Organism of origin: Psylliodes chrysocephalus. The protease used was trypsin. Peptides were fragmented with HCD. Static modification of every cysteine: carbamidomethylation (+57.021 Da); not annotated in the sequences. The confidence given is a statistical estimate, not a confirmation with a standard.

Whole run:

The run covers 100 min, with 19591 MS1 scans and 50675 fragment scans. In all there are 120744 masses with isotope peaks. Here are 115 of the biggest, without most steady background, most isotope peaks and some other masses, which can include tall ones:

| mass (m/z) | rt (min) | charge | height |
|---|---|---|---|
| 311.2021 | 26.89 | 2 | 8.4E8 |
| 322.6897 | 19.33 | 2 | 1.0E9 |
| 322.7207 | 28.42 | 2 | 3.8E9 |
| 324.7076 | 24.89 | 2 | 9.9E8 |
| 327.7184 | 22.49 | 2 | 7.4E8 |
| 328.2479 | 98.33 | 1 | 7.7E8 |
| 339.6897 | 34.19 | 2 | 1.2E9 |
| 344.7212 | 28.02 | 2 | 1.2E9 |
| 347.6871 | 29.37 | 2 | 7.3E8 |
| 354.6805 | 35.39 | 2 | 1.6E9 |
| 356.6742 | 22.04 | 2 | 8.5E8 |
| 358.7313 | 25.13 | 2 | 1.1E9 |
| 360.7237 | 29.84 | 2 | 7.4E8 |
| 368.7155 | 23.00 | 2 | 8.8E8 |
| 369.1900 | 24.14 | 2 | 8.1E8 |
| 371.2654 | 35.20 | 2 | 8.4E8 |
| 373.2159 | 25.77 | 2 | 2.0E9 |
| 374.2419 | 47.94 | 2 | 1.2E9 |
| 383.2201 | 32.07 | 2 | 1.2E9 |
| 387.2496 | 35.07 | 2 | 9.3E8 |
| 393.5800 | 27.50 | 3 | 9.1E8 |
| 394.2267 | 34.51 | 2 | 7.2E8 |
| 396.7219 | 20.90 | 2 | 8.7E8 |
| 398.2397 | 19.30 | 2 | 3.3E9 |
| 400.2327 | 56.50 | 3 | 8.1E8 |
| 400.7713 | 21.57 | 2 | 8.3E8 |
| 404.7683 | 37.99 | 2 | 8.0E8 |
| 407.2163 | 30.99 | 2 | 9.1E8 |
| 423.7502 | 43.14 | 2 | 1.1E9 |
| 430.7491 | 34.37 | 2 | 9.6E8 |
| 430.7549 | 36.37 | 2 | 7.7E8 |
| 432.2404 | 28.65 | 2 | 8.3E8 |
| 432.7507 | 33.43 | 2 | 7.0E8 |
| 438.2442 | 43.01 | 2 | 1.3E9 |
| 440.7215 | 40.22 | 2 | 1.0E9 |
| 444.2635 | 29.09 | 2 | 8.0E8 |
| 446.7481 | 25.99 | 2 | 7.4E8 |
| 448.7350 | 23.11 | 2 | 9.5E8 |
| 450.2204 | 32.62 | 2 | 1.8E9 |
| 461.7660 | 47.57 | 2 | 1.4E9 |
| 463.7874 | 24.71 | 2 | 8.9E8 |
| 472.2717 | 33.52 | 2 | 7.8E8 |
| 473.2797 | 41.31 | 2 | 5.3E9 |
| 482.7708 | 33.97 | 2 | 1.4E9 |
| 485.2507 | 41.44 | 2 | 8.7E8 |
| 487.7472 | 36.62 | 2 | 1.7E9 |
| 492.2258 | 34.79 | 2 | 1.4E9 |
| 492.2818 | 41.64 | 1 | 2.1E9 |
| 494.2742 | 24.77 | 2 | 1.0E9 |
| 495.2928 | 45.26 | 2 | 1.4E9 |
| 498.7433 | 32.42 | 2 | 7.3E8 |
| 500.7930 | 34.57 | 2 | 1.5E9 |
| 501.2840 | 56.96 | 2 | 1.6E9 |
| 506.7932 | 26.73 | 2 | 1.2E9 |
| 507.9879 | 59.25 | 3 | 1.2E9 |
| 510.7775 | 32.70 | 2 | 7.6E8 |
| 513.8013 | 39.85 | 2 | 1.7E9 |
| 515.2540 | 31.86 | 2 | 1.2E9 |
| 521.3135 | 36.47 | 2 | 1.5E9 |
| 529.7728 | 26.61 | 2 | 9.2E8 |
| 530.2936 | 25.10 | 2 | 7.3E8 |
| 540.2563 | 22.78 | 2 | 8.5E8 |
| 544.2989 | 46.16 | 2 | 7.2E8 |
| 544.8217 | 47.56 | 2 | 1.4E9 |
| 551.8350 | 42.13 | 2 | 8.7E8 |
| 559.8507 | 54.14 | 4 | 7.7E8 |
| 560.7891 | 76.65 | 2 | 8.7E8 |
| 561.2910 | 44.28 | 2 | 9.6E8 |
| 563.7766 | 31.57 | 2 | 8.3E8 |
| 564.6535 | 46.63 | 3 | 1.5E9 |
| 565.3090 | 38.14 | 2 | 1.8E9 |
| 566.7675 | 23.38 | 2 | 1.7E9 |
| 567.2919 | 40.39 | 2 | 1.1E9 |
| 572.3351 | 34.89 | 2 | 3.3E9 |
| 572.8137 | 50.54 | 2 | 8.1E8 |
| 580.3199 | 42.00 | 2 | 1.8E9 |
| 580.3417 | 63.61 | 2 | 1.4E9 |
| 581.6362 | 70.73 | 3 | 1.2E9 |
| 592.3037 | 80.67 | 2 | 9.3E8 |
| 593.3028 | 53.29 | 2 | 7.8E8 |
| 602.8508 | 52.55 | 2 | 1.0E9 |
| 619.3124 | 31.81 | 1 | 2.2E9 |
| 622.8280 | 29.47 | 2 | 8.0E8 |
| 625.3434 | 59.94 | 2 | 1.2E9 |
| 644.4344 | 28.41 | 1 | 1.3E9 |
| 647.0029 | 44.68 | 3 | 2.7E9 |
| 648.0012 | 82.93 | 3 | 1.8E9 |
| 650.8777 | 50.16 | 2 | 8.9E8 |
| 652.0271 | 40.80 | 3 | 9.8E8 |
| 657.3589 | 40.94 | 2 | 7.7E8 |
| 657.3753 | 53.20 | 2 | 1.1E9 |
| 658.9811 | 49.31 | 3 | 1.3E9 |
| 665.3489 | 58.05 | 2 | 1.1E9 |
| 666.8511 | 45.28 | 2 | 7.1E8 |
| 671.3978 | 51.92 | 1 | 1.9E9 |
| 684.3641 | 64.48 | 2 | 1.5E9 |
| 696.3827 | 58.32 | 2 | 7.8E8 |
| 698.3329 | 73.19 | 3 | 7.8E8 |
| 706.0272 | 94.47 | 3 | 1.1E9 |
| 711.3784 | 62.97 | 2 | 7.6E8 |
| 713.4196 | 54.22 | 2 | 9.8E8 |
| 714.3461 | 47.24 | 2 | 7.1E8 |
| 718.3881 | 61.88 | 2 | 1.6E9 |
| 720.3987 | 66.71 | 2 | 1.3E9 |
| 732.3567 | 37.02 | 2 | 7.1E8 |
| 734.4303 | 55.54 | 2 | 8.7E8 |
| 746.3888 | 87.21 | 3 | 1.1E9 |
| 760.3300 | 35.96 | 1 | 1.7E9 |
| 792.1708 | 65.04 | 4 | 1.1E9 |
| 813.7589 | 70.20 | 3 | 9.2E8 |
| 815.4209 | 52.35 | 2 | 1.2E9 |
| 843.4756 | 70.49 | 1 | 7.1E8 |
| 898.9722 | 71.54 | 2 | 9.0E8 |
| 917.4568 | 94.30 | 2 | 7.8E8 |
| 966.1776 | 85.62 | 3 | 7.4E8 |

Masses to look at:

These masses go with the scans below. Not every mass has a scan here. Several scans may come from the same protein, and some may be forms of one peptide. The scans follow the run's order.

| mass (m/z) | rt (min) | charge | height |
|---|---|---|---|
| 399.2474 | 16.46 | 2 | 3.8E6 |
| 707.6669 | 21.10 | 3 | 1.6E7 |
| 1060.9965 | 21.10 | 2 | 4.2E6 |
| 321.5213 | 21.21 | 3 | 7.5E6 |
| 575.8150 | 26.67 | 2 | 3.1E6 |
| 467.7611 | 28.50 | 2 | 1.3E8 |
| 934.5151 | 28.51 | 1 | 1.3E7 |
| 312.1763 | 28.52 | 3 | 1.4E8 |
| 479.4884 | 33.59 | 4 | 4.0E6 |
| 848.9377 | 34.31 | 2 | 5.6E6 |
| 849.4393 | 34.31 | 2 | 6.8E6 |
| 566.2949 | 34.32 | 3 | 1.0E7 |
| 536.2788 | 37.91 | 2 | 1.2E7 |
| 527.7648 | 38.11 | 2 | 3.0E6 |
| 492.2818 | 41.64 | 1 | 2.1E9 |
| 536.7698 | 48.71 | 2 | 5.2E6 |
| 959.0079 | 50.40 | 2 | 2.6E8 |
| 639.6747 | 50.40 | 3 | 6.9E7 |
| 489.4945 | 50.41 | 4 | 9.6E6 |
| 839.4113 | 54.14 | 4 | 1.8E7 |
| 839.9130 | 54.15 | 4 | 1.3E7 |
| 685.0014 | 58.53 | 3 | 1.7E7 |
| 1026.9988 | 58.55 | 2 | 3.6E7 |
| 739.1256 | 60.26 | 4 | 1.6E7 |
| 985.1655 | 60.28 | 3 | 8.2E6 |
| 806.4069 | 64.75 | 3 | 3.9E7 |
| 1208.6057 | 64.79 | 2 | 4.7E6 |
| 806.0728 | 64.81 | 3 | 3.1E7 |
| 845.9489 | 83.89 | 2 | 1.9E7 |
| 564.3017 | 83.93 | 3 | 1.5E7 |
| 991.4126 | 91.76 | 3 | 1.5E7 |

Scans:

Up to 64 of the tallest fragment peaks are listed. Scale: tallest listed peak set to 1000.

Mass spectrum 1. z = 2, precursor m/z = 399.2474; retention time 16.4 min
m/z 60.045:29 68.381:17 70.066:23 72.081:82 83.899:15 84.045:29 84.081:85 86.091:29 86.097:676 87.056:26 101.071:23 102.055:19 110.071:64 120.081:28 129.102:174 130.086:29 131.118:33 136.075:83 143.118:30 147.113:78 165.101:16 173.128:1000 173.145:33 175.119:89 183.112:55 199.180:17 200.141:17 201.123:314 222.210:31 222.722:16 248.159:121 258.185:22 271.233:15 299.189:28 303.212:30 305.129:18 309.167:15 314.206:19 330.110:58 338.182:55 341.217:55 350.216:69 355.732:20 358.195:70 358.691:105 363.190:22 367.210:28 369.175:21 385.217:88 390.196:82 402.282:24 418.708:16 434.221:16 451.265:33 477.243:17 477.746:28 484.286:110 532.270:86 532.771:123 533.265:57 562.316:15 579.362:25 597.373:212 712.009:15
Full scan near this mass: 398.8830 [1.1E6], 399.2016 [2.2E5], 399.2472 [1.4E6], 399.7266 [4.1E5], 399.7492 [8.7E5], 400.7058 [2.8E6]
Putative peptide: SLLVHTK
Est. probability: 0.99
Source protein: 60S ribosomal protein L3 (PSYICH_LOCUS1851, A0A9P0CJ05)
Annotated peaks: a1 60.045, Imm-V 72.081, Imm-K-NH3 84.081, Imm-L/I 86.097, Imm-H 110.071, y1-H2O 129.102, y1-NH3 130.086, y1 147.113, a2 173.128, b2-H2O 183.112, b2 201.123, y2 248.159, y5++ 299.189, b3 314.206, internal-VHT 338.182, internal-LVH 350.216, y6++ 355.732, y3-H2O 367.210, y3 385.217, internal-LVHT 451.265, y4 484.286, y5-H2O 579.362, y5 597.373

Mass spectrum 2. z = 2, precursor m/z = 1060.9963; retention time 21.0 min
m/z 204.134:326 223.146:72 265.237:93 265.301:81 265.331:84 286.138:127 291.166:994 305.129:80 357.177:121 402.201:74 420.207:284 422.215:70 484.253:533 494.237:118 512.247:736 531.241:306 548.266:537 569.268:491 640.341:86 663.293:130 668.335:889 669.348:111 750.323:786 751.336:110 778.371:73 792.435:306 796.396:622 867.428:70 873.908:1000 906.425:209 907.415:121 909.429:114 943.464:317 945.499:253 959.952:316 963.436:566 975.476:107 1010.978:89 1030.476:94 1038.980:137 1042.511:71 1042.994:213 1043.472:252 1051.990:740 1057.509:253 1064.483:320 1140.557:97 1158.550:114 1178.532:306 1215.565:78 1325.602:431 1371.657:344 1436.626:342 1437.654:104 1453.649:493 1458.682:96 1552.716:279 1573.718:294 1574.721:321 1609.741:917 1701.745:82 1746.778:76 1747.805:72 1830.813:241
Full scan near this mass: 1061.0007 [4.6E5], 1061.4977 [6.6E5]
Putative peptide: TTTAHGVQFNTGGVSDQESGK
Est. probability: 0.99
Source protein: Voltage-dependent anion-selective channel protein 3 (PSYICH_LOCUS10449, A0A9P0D3W2)
Annotated peaks: y2 204.134, b3-H2O 286.138, y3 291.166, b4-H2O 357.177, y4-H2O 402.201, y4 420.207, internal-HGVQ 422.215, a5 484.253, b5-H2O 494.237, b5 512.247, y5-NH3 531.241, y5 548.266, b6 569.268, a7 640.341, y6 663.293, b7 668.335, y7 750.323, b8-H2O 778.371, b8 796.396, y17++ 873.908, y9 906.425, b18-NH3++ 907.415, y18++ 909.429, b9 943.464, y19++ 959.952, y10 963.436, precursor-H2O++ 1051.990, b10 1057.509, y11 1064.483, b11-H2O 1140.557, b11 1158.550, y12 1178.532, b12 1215.565, y13 1325.602, b14 1371.657, y14-NH3 1436.626, y14 1453.649, b15 1458.682, y15 1552.716, b16 1573.718, b16 isotope 1574.721, y16 1609.741, y17 1746.778, b18 1830.813

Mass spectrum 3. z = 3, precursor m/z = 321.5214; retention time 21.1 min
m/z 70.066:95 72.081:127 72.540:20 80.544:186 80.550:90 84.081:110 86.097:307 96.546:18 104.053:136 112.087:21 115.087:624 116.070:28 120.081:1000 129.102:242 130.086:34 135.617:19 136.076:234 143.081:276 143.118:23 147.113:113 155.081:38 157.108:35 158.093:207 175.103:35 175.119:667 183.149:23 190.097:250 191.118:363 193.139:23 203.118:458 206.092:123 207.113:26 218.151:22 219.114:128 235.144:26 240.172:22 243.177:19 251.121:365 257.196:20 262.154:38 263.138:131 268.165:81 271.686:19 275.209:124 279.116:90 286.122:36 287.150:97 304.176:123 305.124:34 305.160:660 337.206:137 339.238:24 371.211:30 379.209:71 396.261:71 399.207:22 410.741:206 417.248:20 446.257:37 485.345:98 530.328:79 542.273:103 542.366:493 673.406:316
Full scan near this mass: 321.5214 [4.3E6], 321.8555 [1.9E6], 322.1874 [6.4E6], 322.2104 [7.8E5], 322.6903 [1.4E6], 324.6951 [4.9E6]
Putative peptide: AAFMGPLKK
Est. probability: 0.99
Source protein: 60S ribosomal protein L3 (PSYICH_LOCUS1851, A0A9P0CJ05)
Annotated peaks: Imm-P 70.066, Imm-K-NH3 84.081, Imm-L/I 86.097, Imm-M 104.053, a2 115.087, Imm-F 120.081, y1-H2O 129.102, y1-NH3 130.086, b2 143.081, y1 147.113, internal-GP 155.081, internal-AF-CO 191.118, internal-AF 219.114, y4++ 243.177, internal-FM-CO 251.121, y2-H2O 257.196, a3 262.154, internal-GPL 268.165, y5++ 271.686, y2 275.209, internal-FM 279.116, internal-MGP 286.122, y6++ 337.206, internal-PLK 339.238, internal-GPLK 396.261, internal-MGPL 399.207, y7++ 410.741, y8++ 446.257, y4 485.345, y5 542.366, y6 673.406

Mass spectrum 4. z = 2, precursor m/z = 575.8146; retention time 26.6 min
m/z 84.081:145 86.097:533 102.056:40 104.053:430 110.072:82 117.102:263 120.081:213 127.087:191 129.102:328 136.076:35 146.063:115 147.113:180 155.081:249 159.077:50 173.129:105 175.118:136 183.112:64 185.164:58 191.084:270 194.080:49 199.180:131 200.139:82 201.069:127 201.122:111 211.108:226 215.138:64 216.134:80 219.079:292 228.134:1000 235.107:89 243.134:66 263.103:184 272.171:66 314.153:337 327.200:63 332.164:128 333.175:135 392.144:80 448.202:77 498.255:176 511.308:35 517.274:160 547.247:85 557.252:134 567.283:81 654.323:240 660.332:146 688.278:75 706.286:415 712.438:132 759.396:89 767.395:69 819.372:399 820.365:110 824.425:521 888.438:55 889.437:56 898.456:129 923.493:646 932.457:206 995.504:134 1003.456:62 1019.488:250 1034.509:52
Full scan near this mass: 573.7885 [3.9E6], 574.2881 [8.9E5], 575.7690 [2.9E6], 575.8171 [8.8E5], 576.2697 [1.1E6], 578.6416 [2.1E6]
Putative peptide: VQVGLSYTQR
Est. probability: 0.99
Source protein: Voltage-dependent anion-selective channel protein 3 (PSYICH_LOCUS10449, A0A9P0D3W2)
Annotated peaks: Imm-L/I 86.097, Imm-Y 136.076, y1 175.118, a2 200.139, b2-NH3 211.108, b2 228.134, b3 327.200, y9-H2O++ 517.274, y4 567.283, y5 654.323, y6 767.395, y7 824.425, y8 923.493, y9-NH3 1034.509
Probably mixed in: MSLIEEDGEK [z=2] - y1 147.113, b2 219.079, b3 332.164, y3 333.175, y4 448.202, y6 706.286, y7 819.372, y8 932.457, y9 1019.488

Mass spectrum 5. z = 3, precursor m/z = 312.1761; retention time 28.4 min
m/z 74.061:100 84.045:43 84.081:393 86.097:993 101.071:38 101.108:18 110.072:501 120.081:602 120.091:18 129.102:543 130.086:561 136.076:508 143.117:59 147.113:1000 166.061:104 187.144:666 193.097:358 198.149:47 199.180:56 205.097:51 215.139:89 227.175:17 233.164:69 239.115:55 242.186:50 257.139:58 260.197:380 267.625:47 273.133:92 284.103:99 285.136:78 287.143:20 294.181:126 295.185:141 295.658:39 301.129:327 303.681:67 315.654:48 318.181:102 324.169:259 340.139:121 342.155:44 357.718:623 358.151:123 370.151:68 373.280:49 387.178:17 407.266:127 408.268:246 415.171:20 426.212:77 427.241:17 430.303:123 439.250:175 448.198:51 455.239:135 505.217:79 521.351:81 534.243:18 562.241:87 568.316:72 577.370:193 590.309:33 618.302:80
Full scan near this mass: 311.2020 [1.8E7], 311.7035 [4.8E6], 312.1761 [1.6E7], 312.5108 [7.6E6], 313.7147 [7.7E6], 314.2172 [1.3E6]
Putative peptide: GYHFGLIK
Est. probability: 0.99
Source protein: Voltage-dependent anion-selective channel protein 3 (PSYICH_LOCUS10449, A0A9P0D3W2)
Annotated peaks: y1++ 74.061, Imm-K-NH3 84.081, Imm-L/I 86.097, Imm-K 101.108, Imm-H 110.072, Imm-F 120.081, y1-H2O 129.102, y1-NH3 130.086, Imm-Y 136.076, y1 147.113, y3++ 187.144, a2 193.097, internal-LI-CO 199.180, internal-FG 205.097, internal-LI 227.175, y2-H2O 242.186, internal-HF-CO 257.139, y2 260.197, internal-YH-CO 273.133, internal-HF 285.136, internal-YH 301.129, internal-FGL 318.181, b3-H2O 340.139, internal-HFG 342.155, y6++ 357.718, b3 358.151, y3 373.280, y4 430.303, y7++ 439.250, internal-YHF 448.198, internal-HFGL 455.239, b4 505.217, a5 534.243, b5 562.241, y5 577.370

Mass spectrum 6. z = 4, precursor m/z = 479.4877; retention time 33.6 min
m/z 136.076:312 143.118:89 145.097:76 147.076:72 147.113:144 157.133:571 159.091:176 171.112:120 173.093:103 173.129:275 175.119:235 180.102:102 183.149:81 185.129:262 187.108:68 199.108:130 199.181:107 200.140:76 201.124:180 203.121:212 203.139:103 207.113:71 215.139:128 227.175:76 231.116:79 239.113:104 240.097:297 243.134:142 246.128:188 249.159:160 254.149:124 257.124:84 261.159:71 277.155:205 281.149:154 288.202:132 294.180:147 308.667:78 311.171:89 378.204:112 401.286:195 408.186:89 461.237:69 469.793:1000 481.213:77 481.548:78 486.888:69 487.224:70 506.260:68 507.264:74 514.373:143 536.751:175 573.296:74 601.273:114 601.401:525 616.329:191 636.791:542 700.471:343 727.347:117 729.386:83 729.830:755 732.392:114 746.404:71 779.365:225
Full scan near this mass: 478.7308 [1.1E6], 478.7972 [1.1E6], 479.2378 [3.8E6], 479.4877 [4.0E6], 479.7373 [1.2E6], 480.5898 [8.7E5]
Putative peptide: ALATVWAEHLSEDCRR at M+1
Est. probability: 0.99
Source protein: 60S ribosomal protein L3 (PSYICH_LOCUS1851, A0A9P0CJ05)
Annotated peaks: a2 157.133, Imm-W 159.091, y1 175.119, b2 185.129, y3++ 246.128, y11+++ 486.888, y11+++ isotope 487.224, y8++ 536.751, y9++ 601.273, y10++ 636.791, y11++ 729.830, y12++ 779.365

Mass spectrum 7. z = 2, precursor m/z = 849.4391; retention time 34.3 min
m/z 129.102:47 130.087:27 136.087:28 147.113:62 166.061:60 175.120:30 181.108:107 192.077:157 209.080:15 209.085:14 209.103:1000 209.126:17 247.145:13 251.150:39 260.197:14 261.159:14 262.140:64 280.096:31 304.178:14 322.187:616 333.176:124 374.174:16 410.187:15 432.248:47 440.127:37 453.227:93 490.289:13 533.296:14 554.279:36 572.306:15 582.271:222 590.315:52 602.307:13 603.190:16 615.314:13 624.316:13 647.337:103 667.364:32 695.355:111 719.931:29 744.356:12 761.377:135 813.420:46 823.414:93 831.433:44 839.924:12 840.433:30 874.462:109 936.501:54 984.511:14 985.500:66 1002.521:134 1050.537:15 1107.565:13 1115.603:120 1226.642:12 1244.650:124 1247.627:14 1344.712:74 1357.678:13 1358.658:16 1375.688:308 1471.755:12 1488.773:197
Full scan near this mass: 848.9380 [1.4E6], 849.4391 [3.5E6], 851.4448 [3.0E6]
Putative peptide: AHIMEIQLNGGTVADK at M+1
Est. probability: 0.99
Source protein: 60S ribosomal protein L3 (PSYICH_LOCUS1851, A0A9P0CJ05)
Annotated peaks: y1-H2O 129.102, y1-NH3 130.087, y1 147.113, a2 181.108, b2 209.103, internal-HI 251.150, y2 262.140, b3-H2O 304.178, b3 322.187, y3 333.176, internal-IME 374.174, y4 432.248, b4 453.227, y5 533.296, b10++ 554.279, y6-H2O 572.306, b5 582.271, y6 590.315, b12-H2O++ 624.316, y7 647.337, a6 667.364, b6 695.355, y8-NH3 744.356, y8 761.377, y15++ 813.420, b7 823.414, precursor-H2O++ 839.924, precursor-NH3++ 840.433, y9 874.462, b8 936.501, y10-H2O 984.511, y10-NH3 985.500, y10 1002.521, b9 1050.537, b10 1107.565, y11 1115.603, y12-H2O 1226.642, y12 1244.650, b12-H2O 1247.627, y13-H2O 1357.678, y13-NH3 1358.658, y13 1375.688, y14-NH3 1471.755, y14 1488.773

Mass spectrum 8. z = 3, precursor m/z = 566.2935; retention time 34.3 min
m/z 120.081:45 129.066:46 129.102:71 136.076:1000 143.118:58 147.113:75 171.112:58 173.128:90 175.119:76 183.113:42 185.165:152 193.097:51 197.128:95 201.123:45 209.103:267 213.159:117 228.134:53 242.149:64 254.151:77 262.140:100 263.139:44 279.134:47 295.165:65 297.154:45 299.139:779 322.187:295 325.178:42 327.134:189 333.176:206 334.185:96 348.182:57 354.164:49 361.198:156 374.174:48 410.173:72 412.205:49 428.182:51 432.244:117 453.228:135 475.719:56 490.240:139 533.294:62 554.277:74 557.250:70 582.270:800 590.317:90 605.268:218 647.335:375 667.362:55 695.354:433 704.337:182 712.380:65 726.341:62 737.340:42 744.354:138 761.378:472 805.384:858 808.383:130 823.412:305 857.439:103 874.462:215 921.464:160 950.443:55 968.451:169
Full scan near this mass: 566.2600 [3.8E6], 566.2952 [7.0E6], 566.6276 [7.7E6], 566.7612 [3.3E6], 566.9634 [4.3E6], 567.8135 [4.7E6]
Putative peptide: AHIMEIQLNGGTVADK
Est. probability: 0.99
Source protein: 60S ribosomal protein L3 (PSYICH_LOCUS1851, A0A9P0CJ05)
Annotated peaks: y1-H2O 129.102, internal-VA-CO 143.118, y1 147.113, internal-VA 171.112, internal-TV-CO 173.128, internal-TV-H2O 183.113, internal-TV 201.123, b2 209.103, internal-LN 228.134, internal-IQ 242.149, y2 262.140, b3 322.187, y3 333.176, b6++ 348.182, internal-IME 374.174, b7++ 412.205, y4 432.244, b4 453.228, y5 533.294, a5 554.277, b5 582.270, y6 590.317, y7 647.335, a6 667.362, b6 695.354, y8-NH3 744.354, y8 761.378, b7 823.412, y9-NH3 857.439, y9 874.462

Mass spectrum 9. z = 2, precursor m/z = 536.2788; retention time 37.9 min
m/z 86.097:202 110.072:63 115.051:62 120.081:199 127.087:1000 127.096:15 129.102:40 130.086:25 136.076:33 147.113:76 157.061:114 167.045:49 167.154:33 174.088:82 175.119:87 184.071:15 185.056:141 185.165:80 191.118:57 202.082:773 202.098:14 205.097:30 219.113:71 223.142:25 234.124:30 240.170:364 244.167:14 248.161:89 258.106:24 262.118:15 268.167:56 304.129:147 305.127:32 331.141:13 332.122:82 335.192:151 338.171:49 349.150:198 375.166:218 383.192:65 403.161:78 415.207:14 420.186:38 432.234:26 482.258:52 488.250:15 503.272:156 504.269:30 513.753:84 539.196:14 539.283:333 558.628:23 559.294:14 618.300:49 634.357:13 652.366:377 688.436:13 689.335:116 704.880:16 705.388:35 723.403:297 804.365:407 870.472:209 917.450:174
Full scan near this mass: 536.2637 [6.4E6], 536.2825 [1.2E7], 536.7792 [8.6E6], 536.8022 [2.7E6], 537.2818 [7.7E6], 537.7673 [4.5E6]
Putative peptide: SNFALGFSTK
Est. probability: 0.99
Source protein: Voltage-dependent anion-selective channel protein 3 (PSYICH_LOCUS10449, A0A9P0D3W2)
Annotated peaks: Imm-L/I 86.097, Imm-F 120.081, y1-H2O 129.102, y1-NH3 130.086, y1 147.113, a2 174.088, b2-H2O 184.071, b2-NH3 185.056, internal-FA-CO 191.118, b2 202.082, internal-GF 205.097, internal-FA 219.113, internal-NF-CO 234.124, y2 248.161, internal-NF 262.118, b3-H2O 331.141, b3-NH3 332.122, y3 335.192, b3 349.150, b4-NH3 403.161, b4 420.186, y4 482.258, y5 539.283, y6-H2O 634.357, y6 652.366, y7-H2O 705.388, y7 723.403, y8 870.472

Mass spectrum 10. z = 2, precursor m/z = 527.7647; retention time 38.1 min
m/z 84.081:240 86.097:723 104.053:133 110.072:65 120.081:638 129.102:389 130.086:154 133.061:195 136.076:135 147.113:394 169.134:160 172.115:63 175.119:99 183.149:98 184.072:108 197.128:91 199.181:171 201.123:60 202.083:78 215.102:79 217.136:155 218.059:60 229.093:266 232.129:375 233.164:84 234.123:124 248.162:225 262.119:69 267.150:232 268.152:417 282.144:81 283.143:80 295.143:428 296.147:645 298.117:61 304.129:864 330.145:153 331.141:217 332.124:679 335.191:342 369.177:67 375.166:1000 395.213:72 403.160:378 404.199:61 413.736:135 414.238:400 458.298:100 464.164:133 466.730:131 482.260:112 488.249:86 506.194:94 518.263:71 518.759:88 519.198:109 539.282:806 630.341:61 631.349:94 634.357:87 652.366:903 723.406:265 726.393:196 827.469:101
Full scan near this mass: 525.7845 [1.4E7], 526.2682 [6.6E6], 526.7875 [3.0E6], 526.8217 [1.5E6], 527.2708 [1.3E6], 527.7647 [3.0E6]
Compared with scan 9, this peptide measures about 17.03 Da lighter. The peaks in common include scan 9's y1, y2, y3, y4, y5, y6 and y7. Moved by the same mass: scan 9's b3 to 332.124, b4 to 403.160.
Putative peptide: SN[-17.0265]FALGFSTK
Est. probability: 0.55
Other possibilities: another sequence or form, probability 0.45
Source protein: Voltage-dependent anion-selective channel protein 3 (PSYICH_LOCUS10449, A0A9P0D3W2), if the peptide is right
Annotated peaks: Imm-K-NH3 84.081, Imm-L/I 86.097, Imm-F 120.081, y1-H2O 129.102, y1-NH3 130.086, y1 147.113, y2 248.162, a3 304.129, b3 332.124, y3 335.191, a4 375.166, b4 403.160, y4 482.260, precursor-H2O++ 518.759, y5 539.282, y6-H2O 634.357, y6 652.366, y7 723.406

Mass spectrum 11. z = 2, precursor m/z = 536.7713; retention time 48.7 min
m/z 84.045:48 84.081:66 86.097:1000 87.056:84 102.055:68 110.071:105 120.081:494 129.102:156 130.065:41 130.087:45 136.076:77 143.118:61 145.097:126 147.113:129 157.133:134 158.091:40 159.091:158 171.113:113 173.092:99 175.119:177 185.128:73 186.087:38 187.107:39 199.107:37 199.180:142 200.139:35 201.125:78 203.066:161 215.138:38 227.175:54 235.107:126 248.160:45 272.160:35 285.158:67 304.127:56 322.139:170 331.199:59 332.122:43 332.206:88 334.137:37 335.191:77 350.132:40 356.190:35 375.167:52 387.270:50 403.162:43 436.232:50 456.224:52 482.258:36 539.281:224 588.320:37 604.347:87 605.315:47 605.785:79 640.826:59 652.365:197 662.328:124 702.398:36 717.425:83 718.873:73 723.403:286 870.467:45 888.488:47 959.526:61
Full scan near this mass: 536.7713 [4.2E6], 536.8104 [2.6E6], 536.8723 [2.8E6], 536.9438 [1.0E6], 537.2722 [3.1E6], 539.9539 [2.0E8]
Against scan 9, this peptide measures about 0.98 Da heavier. Shared peaks include scan 9's y1, y2, y3, y4, y5, y6, y7 and y8. Moved by the same mass: scan 9's b2 to 203.066, b3 to 350.132.
Putative peptide: SN[+0.9840]FALGFSTK
Est. probability: 0.98
Source protein: Voltage-dependent anion-selective channel protein 3 (PSYICH_LOCUS10449, A0A9P0D3W2)
Annotated peaks: Imm-K-NH3 84.081, Imm-L/I 86.097, Imm-F 120.081, y1-H2O 129.102, y1-NH3 130.087, internal-LG-CO 143.118, y1 147.113, internal-AL-CO 157.133, internal-LG 171.113, internal-AL 185.128, b2 203.066, internal-FS 235.107, y2 248.160, a3 322.139, b3-H2O 332.122, internal-N[+0.9840]FA 334.137, y3 335.191, b3 350.132, b4-H2O 403.162, y4 482.258, y5 539.281, y6 652.365, y7 723.403, y8 870.467

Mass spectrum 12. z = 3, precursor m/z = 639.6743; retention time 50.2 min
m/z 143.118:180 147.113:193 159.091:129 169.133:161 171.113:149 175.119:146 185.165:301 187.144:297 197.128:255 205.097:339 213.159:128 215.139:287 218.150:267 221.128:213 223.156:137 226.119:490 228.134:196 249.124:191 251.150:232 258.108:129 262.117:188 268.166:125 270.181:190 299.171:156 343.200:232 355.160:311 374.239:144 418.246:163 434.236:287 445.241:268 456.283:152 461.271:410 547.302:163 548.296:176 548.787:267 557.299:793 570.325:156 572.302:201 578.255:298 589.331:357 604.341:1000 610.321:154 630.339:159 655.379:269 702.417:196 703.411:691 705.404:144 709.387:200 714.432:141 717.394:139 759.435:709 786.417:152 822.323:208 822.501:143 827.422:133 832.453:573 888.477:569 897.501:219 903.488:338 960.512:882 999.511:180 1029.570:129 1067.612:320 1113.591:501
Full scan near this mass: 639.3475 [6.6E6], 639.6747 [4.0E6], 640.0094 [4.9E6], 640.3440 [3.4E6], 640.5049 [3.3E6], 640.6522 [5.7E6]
Putative peptide: LTAGINFSPQEGLQSGVAK
Est. probability: 0.99
Source protein: Voltage-dependent anion-selective channel protein 3 (PSYICH_LOCUS10449, A0A9P0D3W2)
Annotated peaks: y1 147.113, a2 187.144, b2-H2O 197.128, b2 215.139, y2 218.150, internal-GVA 228.134, b3-H2O 268.166, internal-GLQ 299.171, b4 343.200, internal-PQE 355.160, y4 374.239, b5 456.283, y5 461.271, y11-H2O++ 548.296, y11-NH3++ 548.787, y11++ 557.299, b6 570.325, y6-NH3 572.302, y6 589.331, y7 702.417, b7 717.394, y8 759.435, b8-H2O 786.417, y9 888.477, y10-NH3 999.511, y11 1113.591
Probably mixed in: FGLGAEVGISTAR [z=2] - y1 175.119, b2 205.097, y4 434.236, y6 604.341, y7 703.411, y8 832.453, y9 903.488, y10 960.512

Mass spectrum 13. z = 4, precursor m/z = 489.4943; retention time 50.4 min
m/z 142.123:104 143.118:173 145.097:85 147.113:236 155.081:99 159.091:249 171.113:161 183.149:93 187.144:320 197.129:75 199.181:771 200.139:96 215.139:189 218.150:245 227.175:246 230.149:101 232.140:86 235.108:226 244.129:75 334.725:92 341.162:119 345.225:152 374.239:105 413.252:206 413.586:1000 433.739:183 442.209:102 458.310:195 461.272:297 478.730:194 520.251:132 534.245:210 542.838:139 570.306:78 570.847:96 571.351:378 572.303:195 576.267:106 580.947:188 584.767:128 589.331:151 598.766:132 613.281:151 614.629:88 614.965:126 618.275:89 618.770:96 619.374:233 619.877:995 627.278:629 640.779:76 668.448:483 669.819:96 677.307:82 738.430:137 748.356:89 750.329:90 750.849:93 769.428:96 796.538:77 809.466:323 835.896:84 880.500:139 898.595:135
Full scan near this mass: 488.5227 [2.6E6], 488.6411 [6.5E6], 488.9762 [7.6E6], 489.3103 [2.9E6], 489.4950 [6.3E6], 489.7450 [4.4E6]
Putative peptide: LTAGINFSPQEGLQSGVAK with a calcium ion in place of two protons (+37.947 Da); the site is not settled
Est. probability: 0.40
Other possibilities: another sequence or form, probability 0.60
Source protein: Voltage-dependent anion-selective channel protein 3 (PSYICH_LOCUS10449, A0A9P0D3W2), if the peptide is right
Annotated peaks: y1 147.113, a2 187.144, b2-H2O 197.129, y2-H2O 200.139, b2 215.139, y2 218.150, y4 374.239, y5 461.272, y6-NH3 572.303, y11++ 576.267, y6 589.331

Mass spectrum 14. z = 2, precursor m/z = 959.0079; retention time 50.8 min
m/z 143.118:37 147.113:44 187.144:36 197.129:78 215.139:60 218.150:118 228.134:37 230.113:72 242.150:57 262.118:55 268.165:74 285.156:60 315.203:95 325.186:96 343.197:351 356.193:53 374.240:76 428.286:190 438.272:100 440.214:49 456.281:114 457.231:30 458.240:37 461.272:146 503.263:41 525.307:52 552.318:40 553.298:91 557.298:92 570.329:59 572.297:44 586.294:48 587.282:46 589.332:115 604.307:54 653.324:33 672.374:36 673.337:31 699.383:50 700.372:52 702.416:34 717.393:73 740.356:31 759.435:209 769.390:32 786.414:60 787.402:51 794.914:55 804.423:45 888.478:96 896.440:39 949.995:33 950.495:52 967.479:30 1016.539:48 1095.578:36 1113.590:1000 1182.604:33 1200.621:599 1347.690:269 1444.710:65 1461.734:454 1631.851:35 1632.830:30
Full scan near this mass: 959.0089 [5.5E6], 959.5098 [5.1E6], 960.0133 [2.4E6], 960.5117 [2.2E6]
The same neutral mass as scan 12, in a different charge state. Shared peaks include scan 12's y4, y5, y6, y7, y8, y9, y11 and y11++.
Putative peptide: LTAGINFSPQEGLQSGVAK
Est. probability: 0.99
Source protein: Voltage-dependent anion-selective channel protein 3 (PSYICH_LOCUS10449, A0A9P0D3W2)
Annotated peaks: y1 147.113, a2 187.144, b2-H2O 197.129, b2 215.139, y2 218.150, internal-IN 228.134, internal-TAG 230.113, internal-LQ 242.150, internal-NF 262.118, b3-H2O 268.165, internal-GIN 285.156, a4 315.203, b4-H2O 325.186, b4 343.197, internal-AGIN 356.193, y4 374.240, a5 428.286, b5-H2O 438.272, b5 456.281, y5 461.272, b6-H2O 552.318, b6-NH3 553.298, y11++ 557.298, b6 570.329, y6 589.332, internal-PQEGLQ 653.324, b7-H2O 699.383, b7-NH3 700.372, y7 702.416, b7 717.393, y8 759.435, b8-H2O 786.414, b8-NH3 787.402, b8 804.423, y9 888.478, precursor-H2O++ 949.995, precursor-NH3++ 950.495, y10 1016.539, y11-H2O 1095.578, y11 1113.590, y12-H2O 1182.604, y12 1200.621, y13 1347.690, y14-NH3 1444.710, y14 1461.734, y16 1631.851

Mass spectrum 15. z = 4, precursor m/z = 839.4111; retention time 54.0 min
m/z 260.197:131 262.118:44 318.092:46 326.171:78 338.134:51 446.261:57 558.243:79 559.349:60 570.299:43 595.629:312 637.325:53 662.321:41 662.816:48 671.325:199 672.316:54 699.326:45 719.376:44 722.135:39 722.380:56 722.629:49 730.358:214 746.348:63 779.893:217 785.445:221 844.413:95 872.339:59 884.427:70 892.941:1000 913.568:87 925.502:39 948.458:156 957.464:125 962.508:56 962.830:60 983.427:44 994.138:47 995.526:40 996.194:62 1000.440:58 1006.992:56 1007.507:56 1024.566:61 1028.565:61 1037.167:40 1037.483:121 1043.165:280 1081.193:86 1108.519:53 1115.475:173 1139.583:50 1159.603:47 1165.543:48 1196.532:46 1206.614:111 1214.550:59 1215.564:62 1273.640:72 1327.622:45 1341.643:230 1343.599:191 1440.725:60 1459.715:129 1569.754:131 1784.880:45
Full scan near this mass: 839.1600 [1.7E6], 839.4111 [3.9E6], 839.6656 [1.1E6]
Putative peptide: IIFNVNHSVDSDVEPEVGENMDKPELGELK at M+1
Est. probability: 0.99
Source protein: Complement component 1 Q subcomponent-binding protein, mitochondrial (PSYICH_LOCUS7990, A0A9P0CRZ9)
Annotated peaks: y2 260.197, internal-FN 262.118, internal-DSD 318.092, internal-VEP 326.171, y4 446.261, y5 559.349, b10++ 570.299, y16+++ 595.629, y11++ 637.325, b12-H2O++ 662.321, b12-NH3++ 662.816, b12++ 671.325, y13++ 730.358, y14++ 779.893, y7 785.445, y15++ 844.413, y16-NH3++ 884.427, y16++ 892.941, b8 925.502, y17-H2O++ 948.458, y17++ 957.464, y27+++ 994.138, y18++ 1006.992, b9 1024.566, y9 1028.565, y28+++ 1043.165, b10 1139.583, y10 1159.603, y21++ 1165.543, y11 1273.640, b12 1341.643, b13 1440.725, y13 1459.715, b14 1569.754, y16 1784.880

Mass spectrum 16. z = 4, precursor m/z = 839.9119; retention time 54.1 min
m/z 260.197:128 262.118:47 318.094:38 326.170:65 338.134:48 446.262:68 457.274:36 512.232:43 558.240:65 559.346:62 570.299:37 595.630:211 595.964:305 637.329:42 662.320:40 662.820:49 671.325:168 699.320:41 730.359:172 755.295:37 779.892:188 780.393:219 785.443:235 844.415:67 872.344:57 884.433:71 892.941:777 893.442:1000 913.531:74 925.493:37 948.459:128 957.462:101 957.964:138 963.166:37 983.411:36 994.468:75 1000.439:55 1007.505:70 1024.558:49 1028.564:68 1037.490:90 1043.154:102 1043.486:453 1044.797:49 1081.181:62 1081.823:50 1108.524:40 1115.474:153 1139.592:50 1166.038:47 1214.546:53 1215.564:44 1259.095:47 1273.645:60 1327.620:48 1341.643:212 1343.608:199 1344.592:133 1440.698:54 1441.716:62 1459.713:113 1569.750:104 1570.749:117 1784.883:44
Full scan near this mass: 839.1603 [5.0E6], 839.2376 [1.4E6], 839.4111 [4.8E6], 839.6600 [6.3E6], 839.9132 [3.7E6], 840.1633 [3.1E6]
Putative peptide: IIFNVNHSVDSDVEPEVGENMDKPELGELK at M+3
Est. probability: 0.99
Source protein: Complement component 1 Q subcomponent-binding protein, mitochondrial (PSYICH_LOCUS7990, A0A9P0CRZ9)
Annotated peaks: y2 260.197, internal-FN 262.118, internal-DSD 318.094, internal-VEP 326.170, y4 446.262, y8++ 457.274, internal-PEVGE 512.232, y5 559.346, b10++ 570.299, y16+++ 595.630, y16+++ isotope 595.964, y11++ 637.329, b12-H2O++ 662.320, b12-NH3++ 662.820, b12++ 671.325, y13++ 730.359, y14++ 779.892, y14++ isotope 780.393, y7 785.443, y15++ 844.415, y16-NH3++ 884.433, y16++ 892.941, y16++ isotope 893.442, y8 913.531, b8 925.493, y17-H2O++ 948.459, y17++ 957.462, y17++ isotope 957.964, b9 1024.558, y9 1028.564, y28+++ 1043.154, y28+++ isotope 1043.486, b10 1139.592, y11 1273.645, b12 1341.643, b13 1440.698, y13-H2O 1441.716, y13 1459.713, b14 1569.750, b14 isotope 1570.749, y16 1784.883

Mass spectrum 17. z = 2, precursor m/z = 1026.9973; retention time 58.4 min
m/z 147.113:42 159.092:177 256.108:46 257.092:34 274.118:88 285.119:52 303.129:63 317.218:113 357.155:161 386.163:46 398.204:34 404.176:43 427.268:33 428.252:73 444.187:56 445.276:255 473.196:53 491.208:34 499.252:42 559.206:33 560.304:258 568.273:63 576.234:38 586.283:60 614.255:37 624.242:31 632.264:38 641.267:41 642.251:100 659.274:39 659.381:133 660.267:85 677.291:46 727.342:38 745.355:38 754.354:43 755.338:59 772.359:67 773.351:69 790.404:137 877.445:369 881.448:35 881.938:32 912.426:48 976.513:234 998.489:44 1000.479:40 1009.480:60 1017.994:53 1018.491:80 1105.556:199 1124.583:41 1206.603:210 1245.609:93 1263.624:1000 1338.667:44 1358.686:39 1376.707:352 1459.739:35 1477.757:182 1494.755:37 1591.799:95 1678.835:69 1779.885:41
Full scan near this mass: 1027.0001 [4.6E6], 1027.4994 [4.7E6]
Putative peptide: WSTSNTLGTEVSMVDQGLK
Est. probability: 0.99
Source protein: Voltage-dependent anion-selective channel protein 3 (PSYICH_LOCUS10449, A0A9P0D3W2)
Annotated peaks: y1 147.113, Imm-W 159.092, b2-H2O 256.108, b2 274.118, internal-TSN-H2O 285.119, internal-TSN 303.129, y3 317.218, b3-H2O 357.155, internal-TSNT 404.176, y4-H2O 427.268, y4-NH3 428.252, b4-H2O 444.187, y4 445.276, y5 560.304, b6-H2O 659.274, b6-NH3 660.267, b6 677.291, b7-H2O 772.359, b7-NH3 773.351, y8 877.445, y17-NH3++ 881.938, y9 976.513, precursor-H2O++ 1017.994, precursor-NH3++ 1018.491, y10 1105.556, y11 1206.603, y12-H2O 1245.609, y12 1263.624, y13-H2O 1358.686, y13 1376.707, y14-H2O 1459.739, y14 1477.757, y15 1591.799, y16 1678.835, y17 1779.885

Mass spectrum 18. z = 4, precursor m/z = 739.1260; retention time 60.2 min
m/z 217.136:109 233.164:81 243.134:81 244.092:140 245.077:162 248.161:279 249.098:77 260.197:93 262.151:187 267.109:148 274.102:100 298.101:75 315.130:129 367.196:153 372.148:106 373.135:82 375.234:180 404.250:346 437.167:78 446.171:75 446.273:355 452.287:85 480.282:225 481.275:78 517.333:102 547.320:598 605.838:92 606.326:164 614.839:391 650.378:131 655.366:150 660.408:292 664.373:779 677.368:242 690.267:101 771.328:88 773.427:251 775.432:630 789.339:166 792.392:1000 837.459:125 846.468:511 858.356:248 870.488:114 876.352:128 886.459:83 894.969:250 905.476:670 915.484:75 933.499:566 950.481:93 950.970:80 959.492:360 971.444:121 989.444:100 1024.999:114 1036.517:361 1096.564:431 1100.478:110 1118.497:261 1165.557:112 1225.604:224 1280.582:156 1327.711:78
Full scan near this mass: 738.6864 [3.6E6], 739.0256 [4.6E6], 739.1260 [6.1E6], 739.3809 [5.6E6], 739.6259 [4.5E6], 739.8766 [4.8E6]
Putative peptide: EHLEKPIPVANVFAQDEMIDCIGVTK
Est. probability: 0.99
Source protein: 60S ribosomal protein L3 (PSYICH_LOCUS1851, A0A9P0CJ05)
Annotated peaks: internal-LE 243.134, internal-QD 244.092, internal-DE 245.077, y2 248.161, b2-H2O 249.098, b2 267.109, internal-AQD 315.130, internal-QDE 373.135, y4 404.250, internal-DCIG 446.171, internal-PVANV 481.275, y5 517.333, b11-H2O++ 605.838, b11-NH3++ 606.326, b11++ 614.839, b12-H2O++ 655.366, b12++ 664.373, y6 677.368, b14++ 773.427, y7 792.392, b15++ 837.459, b16-NH3++ 886.459, b16++ 894.969, y8 905.476, b17-H2O++ 950.481, b17-NH3++ 950.970, b17++ 959.492, b18++ 1024.999, y9 1036.517, y10 1165.557, y11 1280.582

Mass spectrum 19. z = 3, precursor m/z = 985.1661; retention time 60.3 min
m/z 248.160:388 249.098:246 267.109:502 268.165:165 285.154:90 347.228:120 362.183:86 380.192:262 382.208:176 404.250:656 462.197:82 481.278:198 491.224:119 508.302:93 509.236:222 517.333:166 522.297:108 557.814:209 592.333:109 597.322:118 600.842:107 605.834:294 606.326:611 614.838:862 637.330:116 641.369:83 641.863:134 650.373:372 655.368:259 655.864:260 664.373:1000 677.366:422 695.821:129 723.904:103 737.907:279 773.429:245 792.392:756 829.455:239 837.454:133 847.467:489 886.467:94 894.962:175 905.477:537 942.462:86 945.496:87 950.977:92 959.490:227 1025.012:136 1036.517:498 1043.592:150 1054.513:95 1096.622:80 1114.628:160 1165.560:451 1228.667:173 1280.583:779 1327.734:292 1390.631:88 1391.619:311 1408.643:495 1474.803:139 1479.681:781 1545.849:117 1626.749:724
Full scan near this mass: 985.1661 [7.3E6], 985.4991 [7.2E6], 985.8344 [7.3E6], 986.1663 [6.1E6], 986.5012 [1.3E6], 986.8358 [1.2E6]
The same neutral mass as scan 18, at another charge and at about the same time. Shared peaks include that scan's y4, y5, y6, y7, y8, y9, y10 and y11.
Putative peptide: EHLEKPIPVANVFAQDEMIDCIGVTK
Est. probability: 0.99
Source protein: 60S ribosomal protein L3 (PSYICH_LOCUS1851, A0A9P0CJ05)
Annotated peaks: y2 248.160, b2-H2O 249.098, b2 267.109, internal-PVA 268.165, internal-VAN 285.154, y3 347.228, b3-H2O 362.183, b3 380.192, internal-PVAN 382.208, y4 404.250, internal-FAQD 462.197, internal-PVANV 481.278, b4-H2O 491.224, b4 509.236, y5 517.333, b9++ 522.297, b10++ 557.814, b11-H2O++ 605.834, b11-NH3++ 606.326, b11++ 614.838, b5 637.330, b12-H2O++ 655.368, b12-NH3++ 655.864, b12++ 664.373, y6 677.366, y12-H2O++ 695.821, b13++ 737.907, b14++ 773.429, y7 792.392, b7-H2O 829.455, b15++ 837.454, b7 847.467, b16++ 894.962, y8 905.477, b17-NH3++ 950.977, b17++ 959.490, b18++ 1025.012, y9 1036.517, b9 1043.592, b10-H2O 1096.622, b10 1114.628, y10 1165.560, b11 1228.667, y11 1280.583, b12 1327.734, y12-H2O 1390.631, y12-NH3 1391.619, y12 1408.643, b13 1474.803, y13 1479.681, b14 1545.849, y14 1626.749

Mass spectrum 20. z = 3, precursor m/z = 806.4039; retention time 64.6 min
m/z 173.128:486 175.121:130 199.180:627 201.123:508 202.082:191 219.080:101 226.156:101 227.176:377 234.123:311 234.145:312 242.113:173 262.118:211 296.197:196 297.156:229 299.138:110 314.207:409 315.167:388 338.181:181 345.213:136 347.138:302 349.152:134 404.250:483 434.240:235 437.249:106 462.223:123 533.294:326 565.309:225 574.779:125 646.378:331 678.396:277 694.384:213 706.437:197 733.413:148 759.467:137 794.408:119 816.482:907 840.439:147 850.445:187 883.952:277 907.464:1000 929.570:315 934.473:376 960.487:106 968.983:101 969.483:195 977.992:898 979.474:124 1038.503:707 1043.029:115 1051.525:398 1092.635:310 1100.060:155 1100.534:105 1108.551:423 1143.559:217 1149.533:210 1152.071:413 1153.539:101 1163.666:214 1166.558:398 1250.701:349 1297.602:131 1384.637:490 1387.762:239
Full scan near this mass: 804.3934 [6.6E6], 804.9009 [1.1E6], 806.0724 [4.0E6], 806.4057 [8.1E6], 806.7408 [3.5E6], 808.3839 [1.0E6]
Putative peptide: LSNFSTSYEHSAYIGLLEGLSK at M+1
Est. probability: 0.99
Source protein: Complement component 1 Q subcomponent-binding protein, mitochondrial (PSYICH_LOCUS7990, A0A9P0CRZ9)
Annotated peaks: a2 173.128, internal-LL-CO 199.180, b2 201.123, internal-SN 202.082, internal-LL 227.176, internal-NF-CO 234.123, y2 234.145, internal-NF 262.118, b3-H2O 297.156, b3 315.167, internal-SNF 349.152, y4 404.250, y5 533.294, y6 646.378, y13++ 694.384, y7 759.467, y8 816.482, y15++ 840.439, y16++ 883.952, y9 929.570, y17++ 934.473, y18-H2O++ 968.983, y18-NH3++ 969.483, y18++ 977.992, y19++ 1051.525, y10 1092.635, y20++ 1108.551, y21-NH3++ 1143.559, y21++ 1152.071, y11 1163.666, y12 1250.701, y13 1387.762

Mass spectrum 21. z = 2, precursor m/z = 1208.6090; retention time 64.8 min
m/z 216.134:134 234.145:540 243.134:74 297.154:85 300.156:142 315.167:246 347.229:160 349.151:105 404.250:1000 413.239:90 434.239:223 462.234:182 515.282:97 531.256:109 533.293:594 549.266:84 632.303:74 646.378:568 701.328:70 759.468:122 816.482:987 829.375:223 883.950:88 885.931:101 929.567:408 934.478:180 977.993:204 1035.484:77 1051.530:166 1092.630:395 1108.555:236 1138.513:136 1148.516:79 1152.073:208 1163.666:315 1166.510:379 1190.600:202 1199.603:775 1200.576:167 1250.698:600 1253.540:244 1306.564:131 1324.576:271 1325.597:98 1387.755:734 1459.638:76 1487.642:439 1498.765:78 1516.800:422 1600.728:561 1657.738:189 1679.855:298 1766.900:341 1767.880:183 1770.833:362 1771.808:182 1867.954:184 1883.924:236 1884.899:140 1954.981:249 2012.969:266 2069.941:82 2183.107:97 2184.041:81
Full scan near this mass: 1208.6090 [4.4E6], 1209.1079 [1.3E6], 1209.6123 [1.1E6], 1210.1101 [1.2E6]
Putative peptide: LSNFSTSYEHSAYIGLLEGLSK
Est. probability: 0.99
Source protein: Complement component 1 Q subcomponent-binding protein, mitochondrial (PSYICH_LOCUS7990, A0A9P0CRZ9)
Annotated peaks: y2-H2O 216.134, y2 234.145, internal-LE 243.134, b3-H2O 297.154, internal-LEG 300.156, b3 315.167, y3 347.229, internal-SNF 349.151, y4 404.250, internal-GLLE 413.239, a4 434.239, b4 462.234, y5-H2O 515.282, b5-H2O 531.256, y5 533.293, b5 549.266, b6-H2O 632.303, y6 646.378, y7 759.468, y8 816.482, b15++ 829.375, y16++ 883.950, b16++ 885.931, y9 929.567, y17++ 934.478, y18++ 977.993, b19++ 1035.484, y19++ 1051.530, y10 1092.630, y20++ 1108.555, a10 1138.513, b10-H2O 1148.516, y21++ 1152.073, y11 1163.666, b10 1166.510, precursor-H2O++ 1199.603, y12 1250.698, b11 1253.540, b12-H2O 1306.564, b12 1324.576, y13 1387.755, b13 1487.642, y14 1516.800, b14 1600.728, b15 1657.738, y15 1679.855, y16 1766.900, b16 1770.833, y17 1867.954, b17 1883.924, y18 1954.981, b18 2012.969

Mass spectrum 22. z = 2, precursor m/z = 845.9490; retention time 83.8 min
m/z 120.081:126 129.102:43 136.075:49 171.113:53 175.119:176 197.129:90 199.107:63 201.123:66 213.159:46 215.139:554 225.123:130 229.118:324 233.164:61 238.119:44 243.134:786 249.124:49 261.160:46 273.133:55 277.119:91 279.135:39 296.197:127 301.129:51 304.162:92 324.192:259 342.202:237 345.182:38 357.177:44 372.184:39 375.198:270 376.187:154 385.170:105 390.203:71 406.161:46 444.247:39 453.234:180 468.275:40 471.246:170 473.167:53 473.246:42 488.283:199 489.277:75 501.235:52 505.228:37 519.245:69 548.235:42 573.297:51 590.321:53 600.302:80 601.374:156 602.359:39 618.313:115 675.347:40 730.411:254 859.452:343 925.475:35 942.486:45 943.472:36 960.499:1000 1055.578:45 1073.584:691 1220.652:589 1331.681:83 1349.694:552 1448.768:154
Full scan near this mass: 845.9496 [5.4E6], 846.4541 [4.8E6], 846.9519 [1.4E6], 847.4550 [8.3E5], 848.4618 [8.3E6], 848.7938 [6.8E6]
Putative peptide: ELVEFLTEEILAER
Est. probability: 0.99
Source protein: Complement component 1 Q subcomponent-binding protein, mitochondrial (PSYICH_LOCUS7990, A0A9P0CRZ9)
Annotated peaks: Imm-F 120.081, y1 175.119, internal-VE-CO 201.123, internal-LV 213.159, a2 215.139, b2-H2O 225.123, internal-VE 229.118, internal-FL-CO 233.164, b2 243.134, internal-EF-CO 249.124, internal-FL 261.160, internal-EF 277.119, y2 304.162, b3-H2O 324.192, b3 342.202, y3 375.198, internal-VEF 376.187, internal-EFL 390.203, b4-H2O 453.234, b4 471.246, y4 488.283, a5 590.321, b5-H2O 600.302, b5 618.313, y11++ 675.347, y6 730.411, y7 859.452, y8-H2O 942.486, b8-H2O 943.472, y8 960.499, y9-H2O 1055.578, y9 1073.584, y10 1220.652, y11-H2O 1331.681, y11 1349.694, y12 1448.768

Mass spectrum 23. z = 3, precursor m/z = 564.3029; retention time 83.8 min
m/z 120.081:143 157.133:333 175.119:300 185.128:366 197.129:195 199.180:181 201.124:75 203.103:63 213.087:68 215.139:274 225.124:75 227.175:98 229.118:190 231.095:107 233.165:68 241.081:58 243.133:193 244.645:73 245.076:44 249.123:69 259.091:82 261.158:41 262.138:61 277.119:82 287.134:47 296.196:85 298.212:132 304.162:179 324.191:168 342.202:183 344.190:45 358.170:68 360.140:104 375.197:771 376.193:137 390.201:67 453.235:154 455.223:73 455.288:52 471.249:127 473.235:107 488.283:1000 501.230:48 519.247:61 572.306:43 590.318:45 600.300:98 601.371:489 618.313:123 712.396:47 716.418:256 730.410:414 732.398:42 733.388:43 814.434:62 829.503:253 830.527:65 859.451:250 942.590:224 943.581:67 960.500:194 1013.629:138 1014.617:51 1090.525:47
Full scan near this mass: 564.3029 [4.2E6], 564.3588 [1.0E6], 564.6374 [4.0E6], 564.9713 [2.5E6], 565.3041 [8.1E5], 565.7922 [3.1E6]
The same neutral mass as scan 22, in a different charge state and at about the same time. Recurring here: that scan's b5, y1, y2, y3, y4, y6, y7 and y8.
Putative peptide: ELVEFLTEEILAER
Est. probability: 0.99
Source protein: Complement component 1 Q subcomponent-binding protein, mitochondrial (PSYICH_LOCUS7990, A0A9P0CRZ9)
Annotated peaks: Imm-F 120.081, y1 175.119, internal-IL-CO 199.180, internal-VE-CO 201.124, internal-TE-CO 203.103, internal-TE-H2O 213.087, a2 215.139, b2-H2O 225.124, internal-IL 227.175, internal-VE 229.118, internal-TE 231.095, internal-FL-CO 233.165, internal-EE-H2O 241.081, b2 243.133, y4++ 244.645, internal-EF-CO 249.123, internal-EE 259.091, internal-FL 261.158, internal-EF 277.119, y2-NH3 287.134, y2 304.162, b3-H2O 324.191, b3 342.202, y3-NH3 358.170, internal-TEE 360.140, y3 375.197, internal-EFL 390.201, b4-H2O 453.235, b4 471.249, y4 488.283, a5 590.318, b5-H2O 600.300, y5 601.371, b5 618.313, y6-H2O 712.396, y6 730.410, b7-H2O 814.434, y7 859.451, y8 960.500, b9 1090.525
Probably mixed in: LALLDLLLDK [z=2] - b2 185.128, y2 262.138, b3 298.212, y6 716.418, y7 829.503, y8 942.590, y9 1013.629

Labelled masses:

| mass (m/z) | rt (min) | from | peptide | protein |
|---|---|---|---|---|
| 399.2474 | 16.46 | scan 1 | SLLVHTK | 60S ribosomal protein L3 (A0A9P0CJ05) |
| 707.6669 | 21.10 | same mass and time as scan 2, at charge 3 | TTTAHGVQFNTGGVSDQESGK | Voltage-dependent anion-selective channel protein 3 (A0A9P0D3W2) |
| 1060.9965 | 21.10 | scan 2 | TTTAHGVQFNTGGVSDQESGK | Voltage-dependent anion-selective channel protein 3 (A0A9P0D3W2) |
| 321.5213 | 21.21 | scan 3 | AAFMGPLKK | 60S ribosomal protein L3 (A0A9P0CJ05) |
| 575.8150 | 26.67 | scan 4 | VQVGLSYTQR | Voltage-dependent anion-selective channel protein 3 (A0A9P0D3W2) |
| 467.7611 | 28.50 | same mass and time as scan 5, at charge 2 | GYHFGLIK | Voltage-dependent anion-selective channel protein 3 (A0A9P0D3W2) |
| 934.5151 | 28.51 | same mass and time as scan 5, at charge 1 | GYHFGLIK | Voltage-dependent anion-selective channel protein 3 (A0A9P0D3W2) |
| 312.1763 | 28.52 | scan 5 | GYHFGLIK | Voltage-dependent anion-selective channel protein 3 (A0A9P0D3W2) |
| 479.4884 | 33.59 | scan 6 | ALATVWAEHLSEDCRR at M+1 | 60S ribosomal protein L3 (A0A9P0CJ05) |
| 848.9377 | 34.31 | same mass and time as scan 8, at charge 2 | AHIMEIQLNGGTVADK | 60S ribosomal protein L3 (A0A9P0CJ05) |
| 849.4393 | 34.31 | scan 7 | AHIMEIQLNGGTVADK at M+1 | 60S ribosomal protein L3 (A0A9P0CJ05) |
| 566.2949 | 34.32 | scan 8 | AHIMEIQLNGGTVADK | 60S ribosomal protein L3 (A0A9P0CJ05) |
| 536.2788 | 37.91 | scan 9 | SNFALGFSTK | Voltage-dependent anion-selective channel protein 3 (A0A9P0D3W2) |
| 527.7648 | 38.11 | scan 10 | SN[-17.0265]FALGFSTK (uncertain) | Voltage-dependent anion-selective channel protein 3 (A0A9P0D3W2), if the peptide is right |
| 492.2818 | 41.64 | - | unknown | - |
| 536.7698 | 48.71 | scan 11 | SN[+0.9840]FALGFSTK | Voltage-dependent anion-selective channel protein 3 (A0A9P0D3W2) |
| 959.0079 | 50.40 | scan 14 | LTAGINFSPQEGLQSGVAK | Voltage-dependent anion-selective channel protein 3 (A0A9P0D3W2) |
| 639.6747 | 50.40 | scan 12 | LTAGINFSPQEGLQSGVAK | Voltage-dependent anion-selective channel protein 3 (A0A9P0D3W2) |
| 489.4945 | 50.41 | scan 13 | LTAGINFSPQEGLQSGVAK, carrying a calcium ion in place of two protons (+37.947 Da) at an undetermined site (only a guess) | Voltage-dependent anion-selective channel protein 3 (A0A9P0D3W2), if the peptide is right |
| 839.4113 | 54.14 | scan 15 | IIFNVNHSVDSDVEPEVGENMDKPELGELK at M+1 | Complement component 1 Q subcomponent-binding protein, mitochondrial (A0A9P0CRZ9) |
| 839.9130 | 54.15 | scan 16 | IIFNVNHSVDSDVEPEVGENMDKPELGELK at M+3 | Complement component 1 Q subcomponent-binding protein, mitochondrial (A0A9P0CRZ9) |
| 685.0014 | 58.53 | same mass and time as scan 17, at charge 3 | WSTSNTLGTEVSMVDQGLK | Voltage-dependent anion-selective channel protein 3 (A0A9P0D3W2) |
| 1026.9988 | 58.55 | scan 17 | WSTSNTLGTEVSMVDQGLK | Voltage-dependent anion-selective channel protein 3 (A0A9P0D3W2) |
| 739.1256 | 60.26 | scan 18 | EHLEKPIPVANVFAQDEMIDCIGVTK | 60S ribosomal protein L3 (A0A9P0CJ05) |
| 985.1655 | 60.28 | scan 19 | EHLEKPIPVANVFAQDEMIDCIGVTK | 60S ribosomal protein L3 (A0A9P0CJ05) |
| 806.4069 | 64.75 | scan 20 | LSNFSTSYEHSAYIGLLEGLSK at M+1 | Complement component 1 Q subcomponent-binding protein, mitochondrial (A0A9P0CRZ9) |
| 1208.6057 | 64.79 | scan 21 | LSNFSTSYEHSAYIGLLEGLSK | Complement component 1 Q subcomponent-binding protein, mitochondrial (A0A9P0CRZ9) |
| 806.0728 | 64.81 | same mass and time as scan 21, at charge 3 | LSNFSTSYEHSAYIGLLEGLSK | Complement component 1 Q subcomponent-binding protein, mitochondrial (A0A9P0CRZ9) |
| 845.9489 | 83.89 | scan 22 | ELVEFLTEEILAER | Complement component 1 Q subcomponent-binding protein, mitochondrial (A0A9P0CRZ9) |
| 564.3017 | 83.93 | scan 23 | ELVEFLTEEILAER | Complement component 1 Q subcomponent-binding protein, mitochondrial (A0A9P0CRZ9) |
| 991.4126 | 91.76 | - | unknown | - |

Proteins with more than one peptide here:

- Scans 1, 3, 6, 7, 8, 18 and 19: 5 peptides of 60S ribosomal protein L3 (PSYICH_LOCUS1851, A0A9P0CJ05). These scans cover residues 49-64, 126-141, 147-172, 298-304 and 334-342 of its 361 residues.
- Scans 2, 4, 5, 9, 11, 12, 14 and 17: 6 peptides of Voltage-dependent anion-selective channel protein 3 (PSYICH_LOCUS10449, A0A9P0D3W2). These scans cover residues 52-59, 64-84, 106-124, 128-146, 198-207 and 279-288 of its 358 residues. Scans 10 and 13 may belong here too.
- Scans 15, 16, 20, 21, 22 and 23: 3 peptides of Complement component 1 Q subcomponent-binding protein, mitochondrial (PSYICH_LOCUS7990, A0A9P0CRZ9). These scans cover residues 76-89, 126-155 and 240-261 of its 266 residues.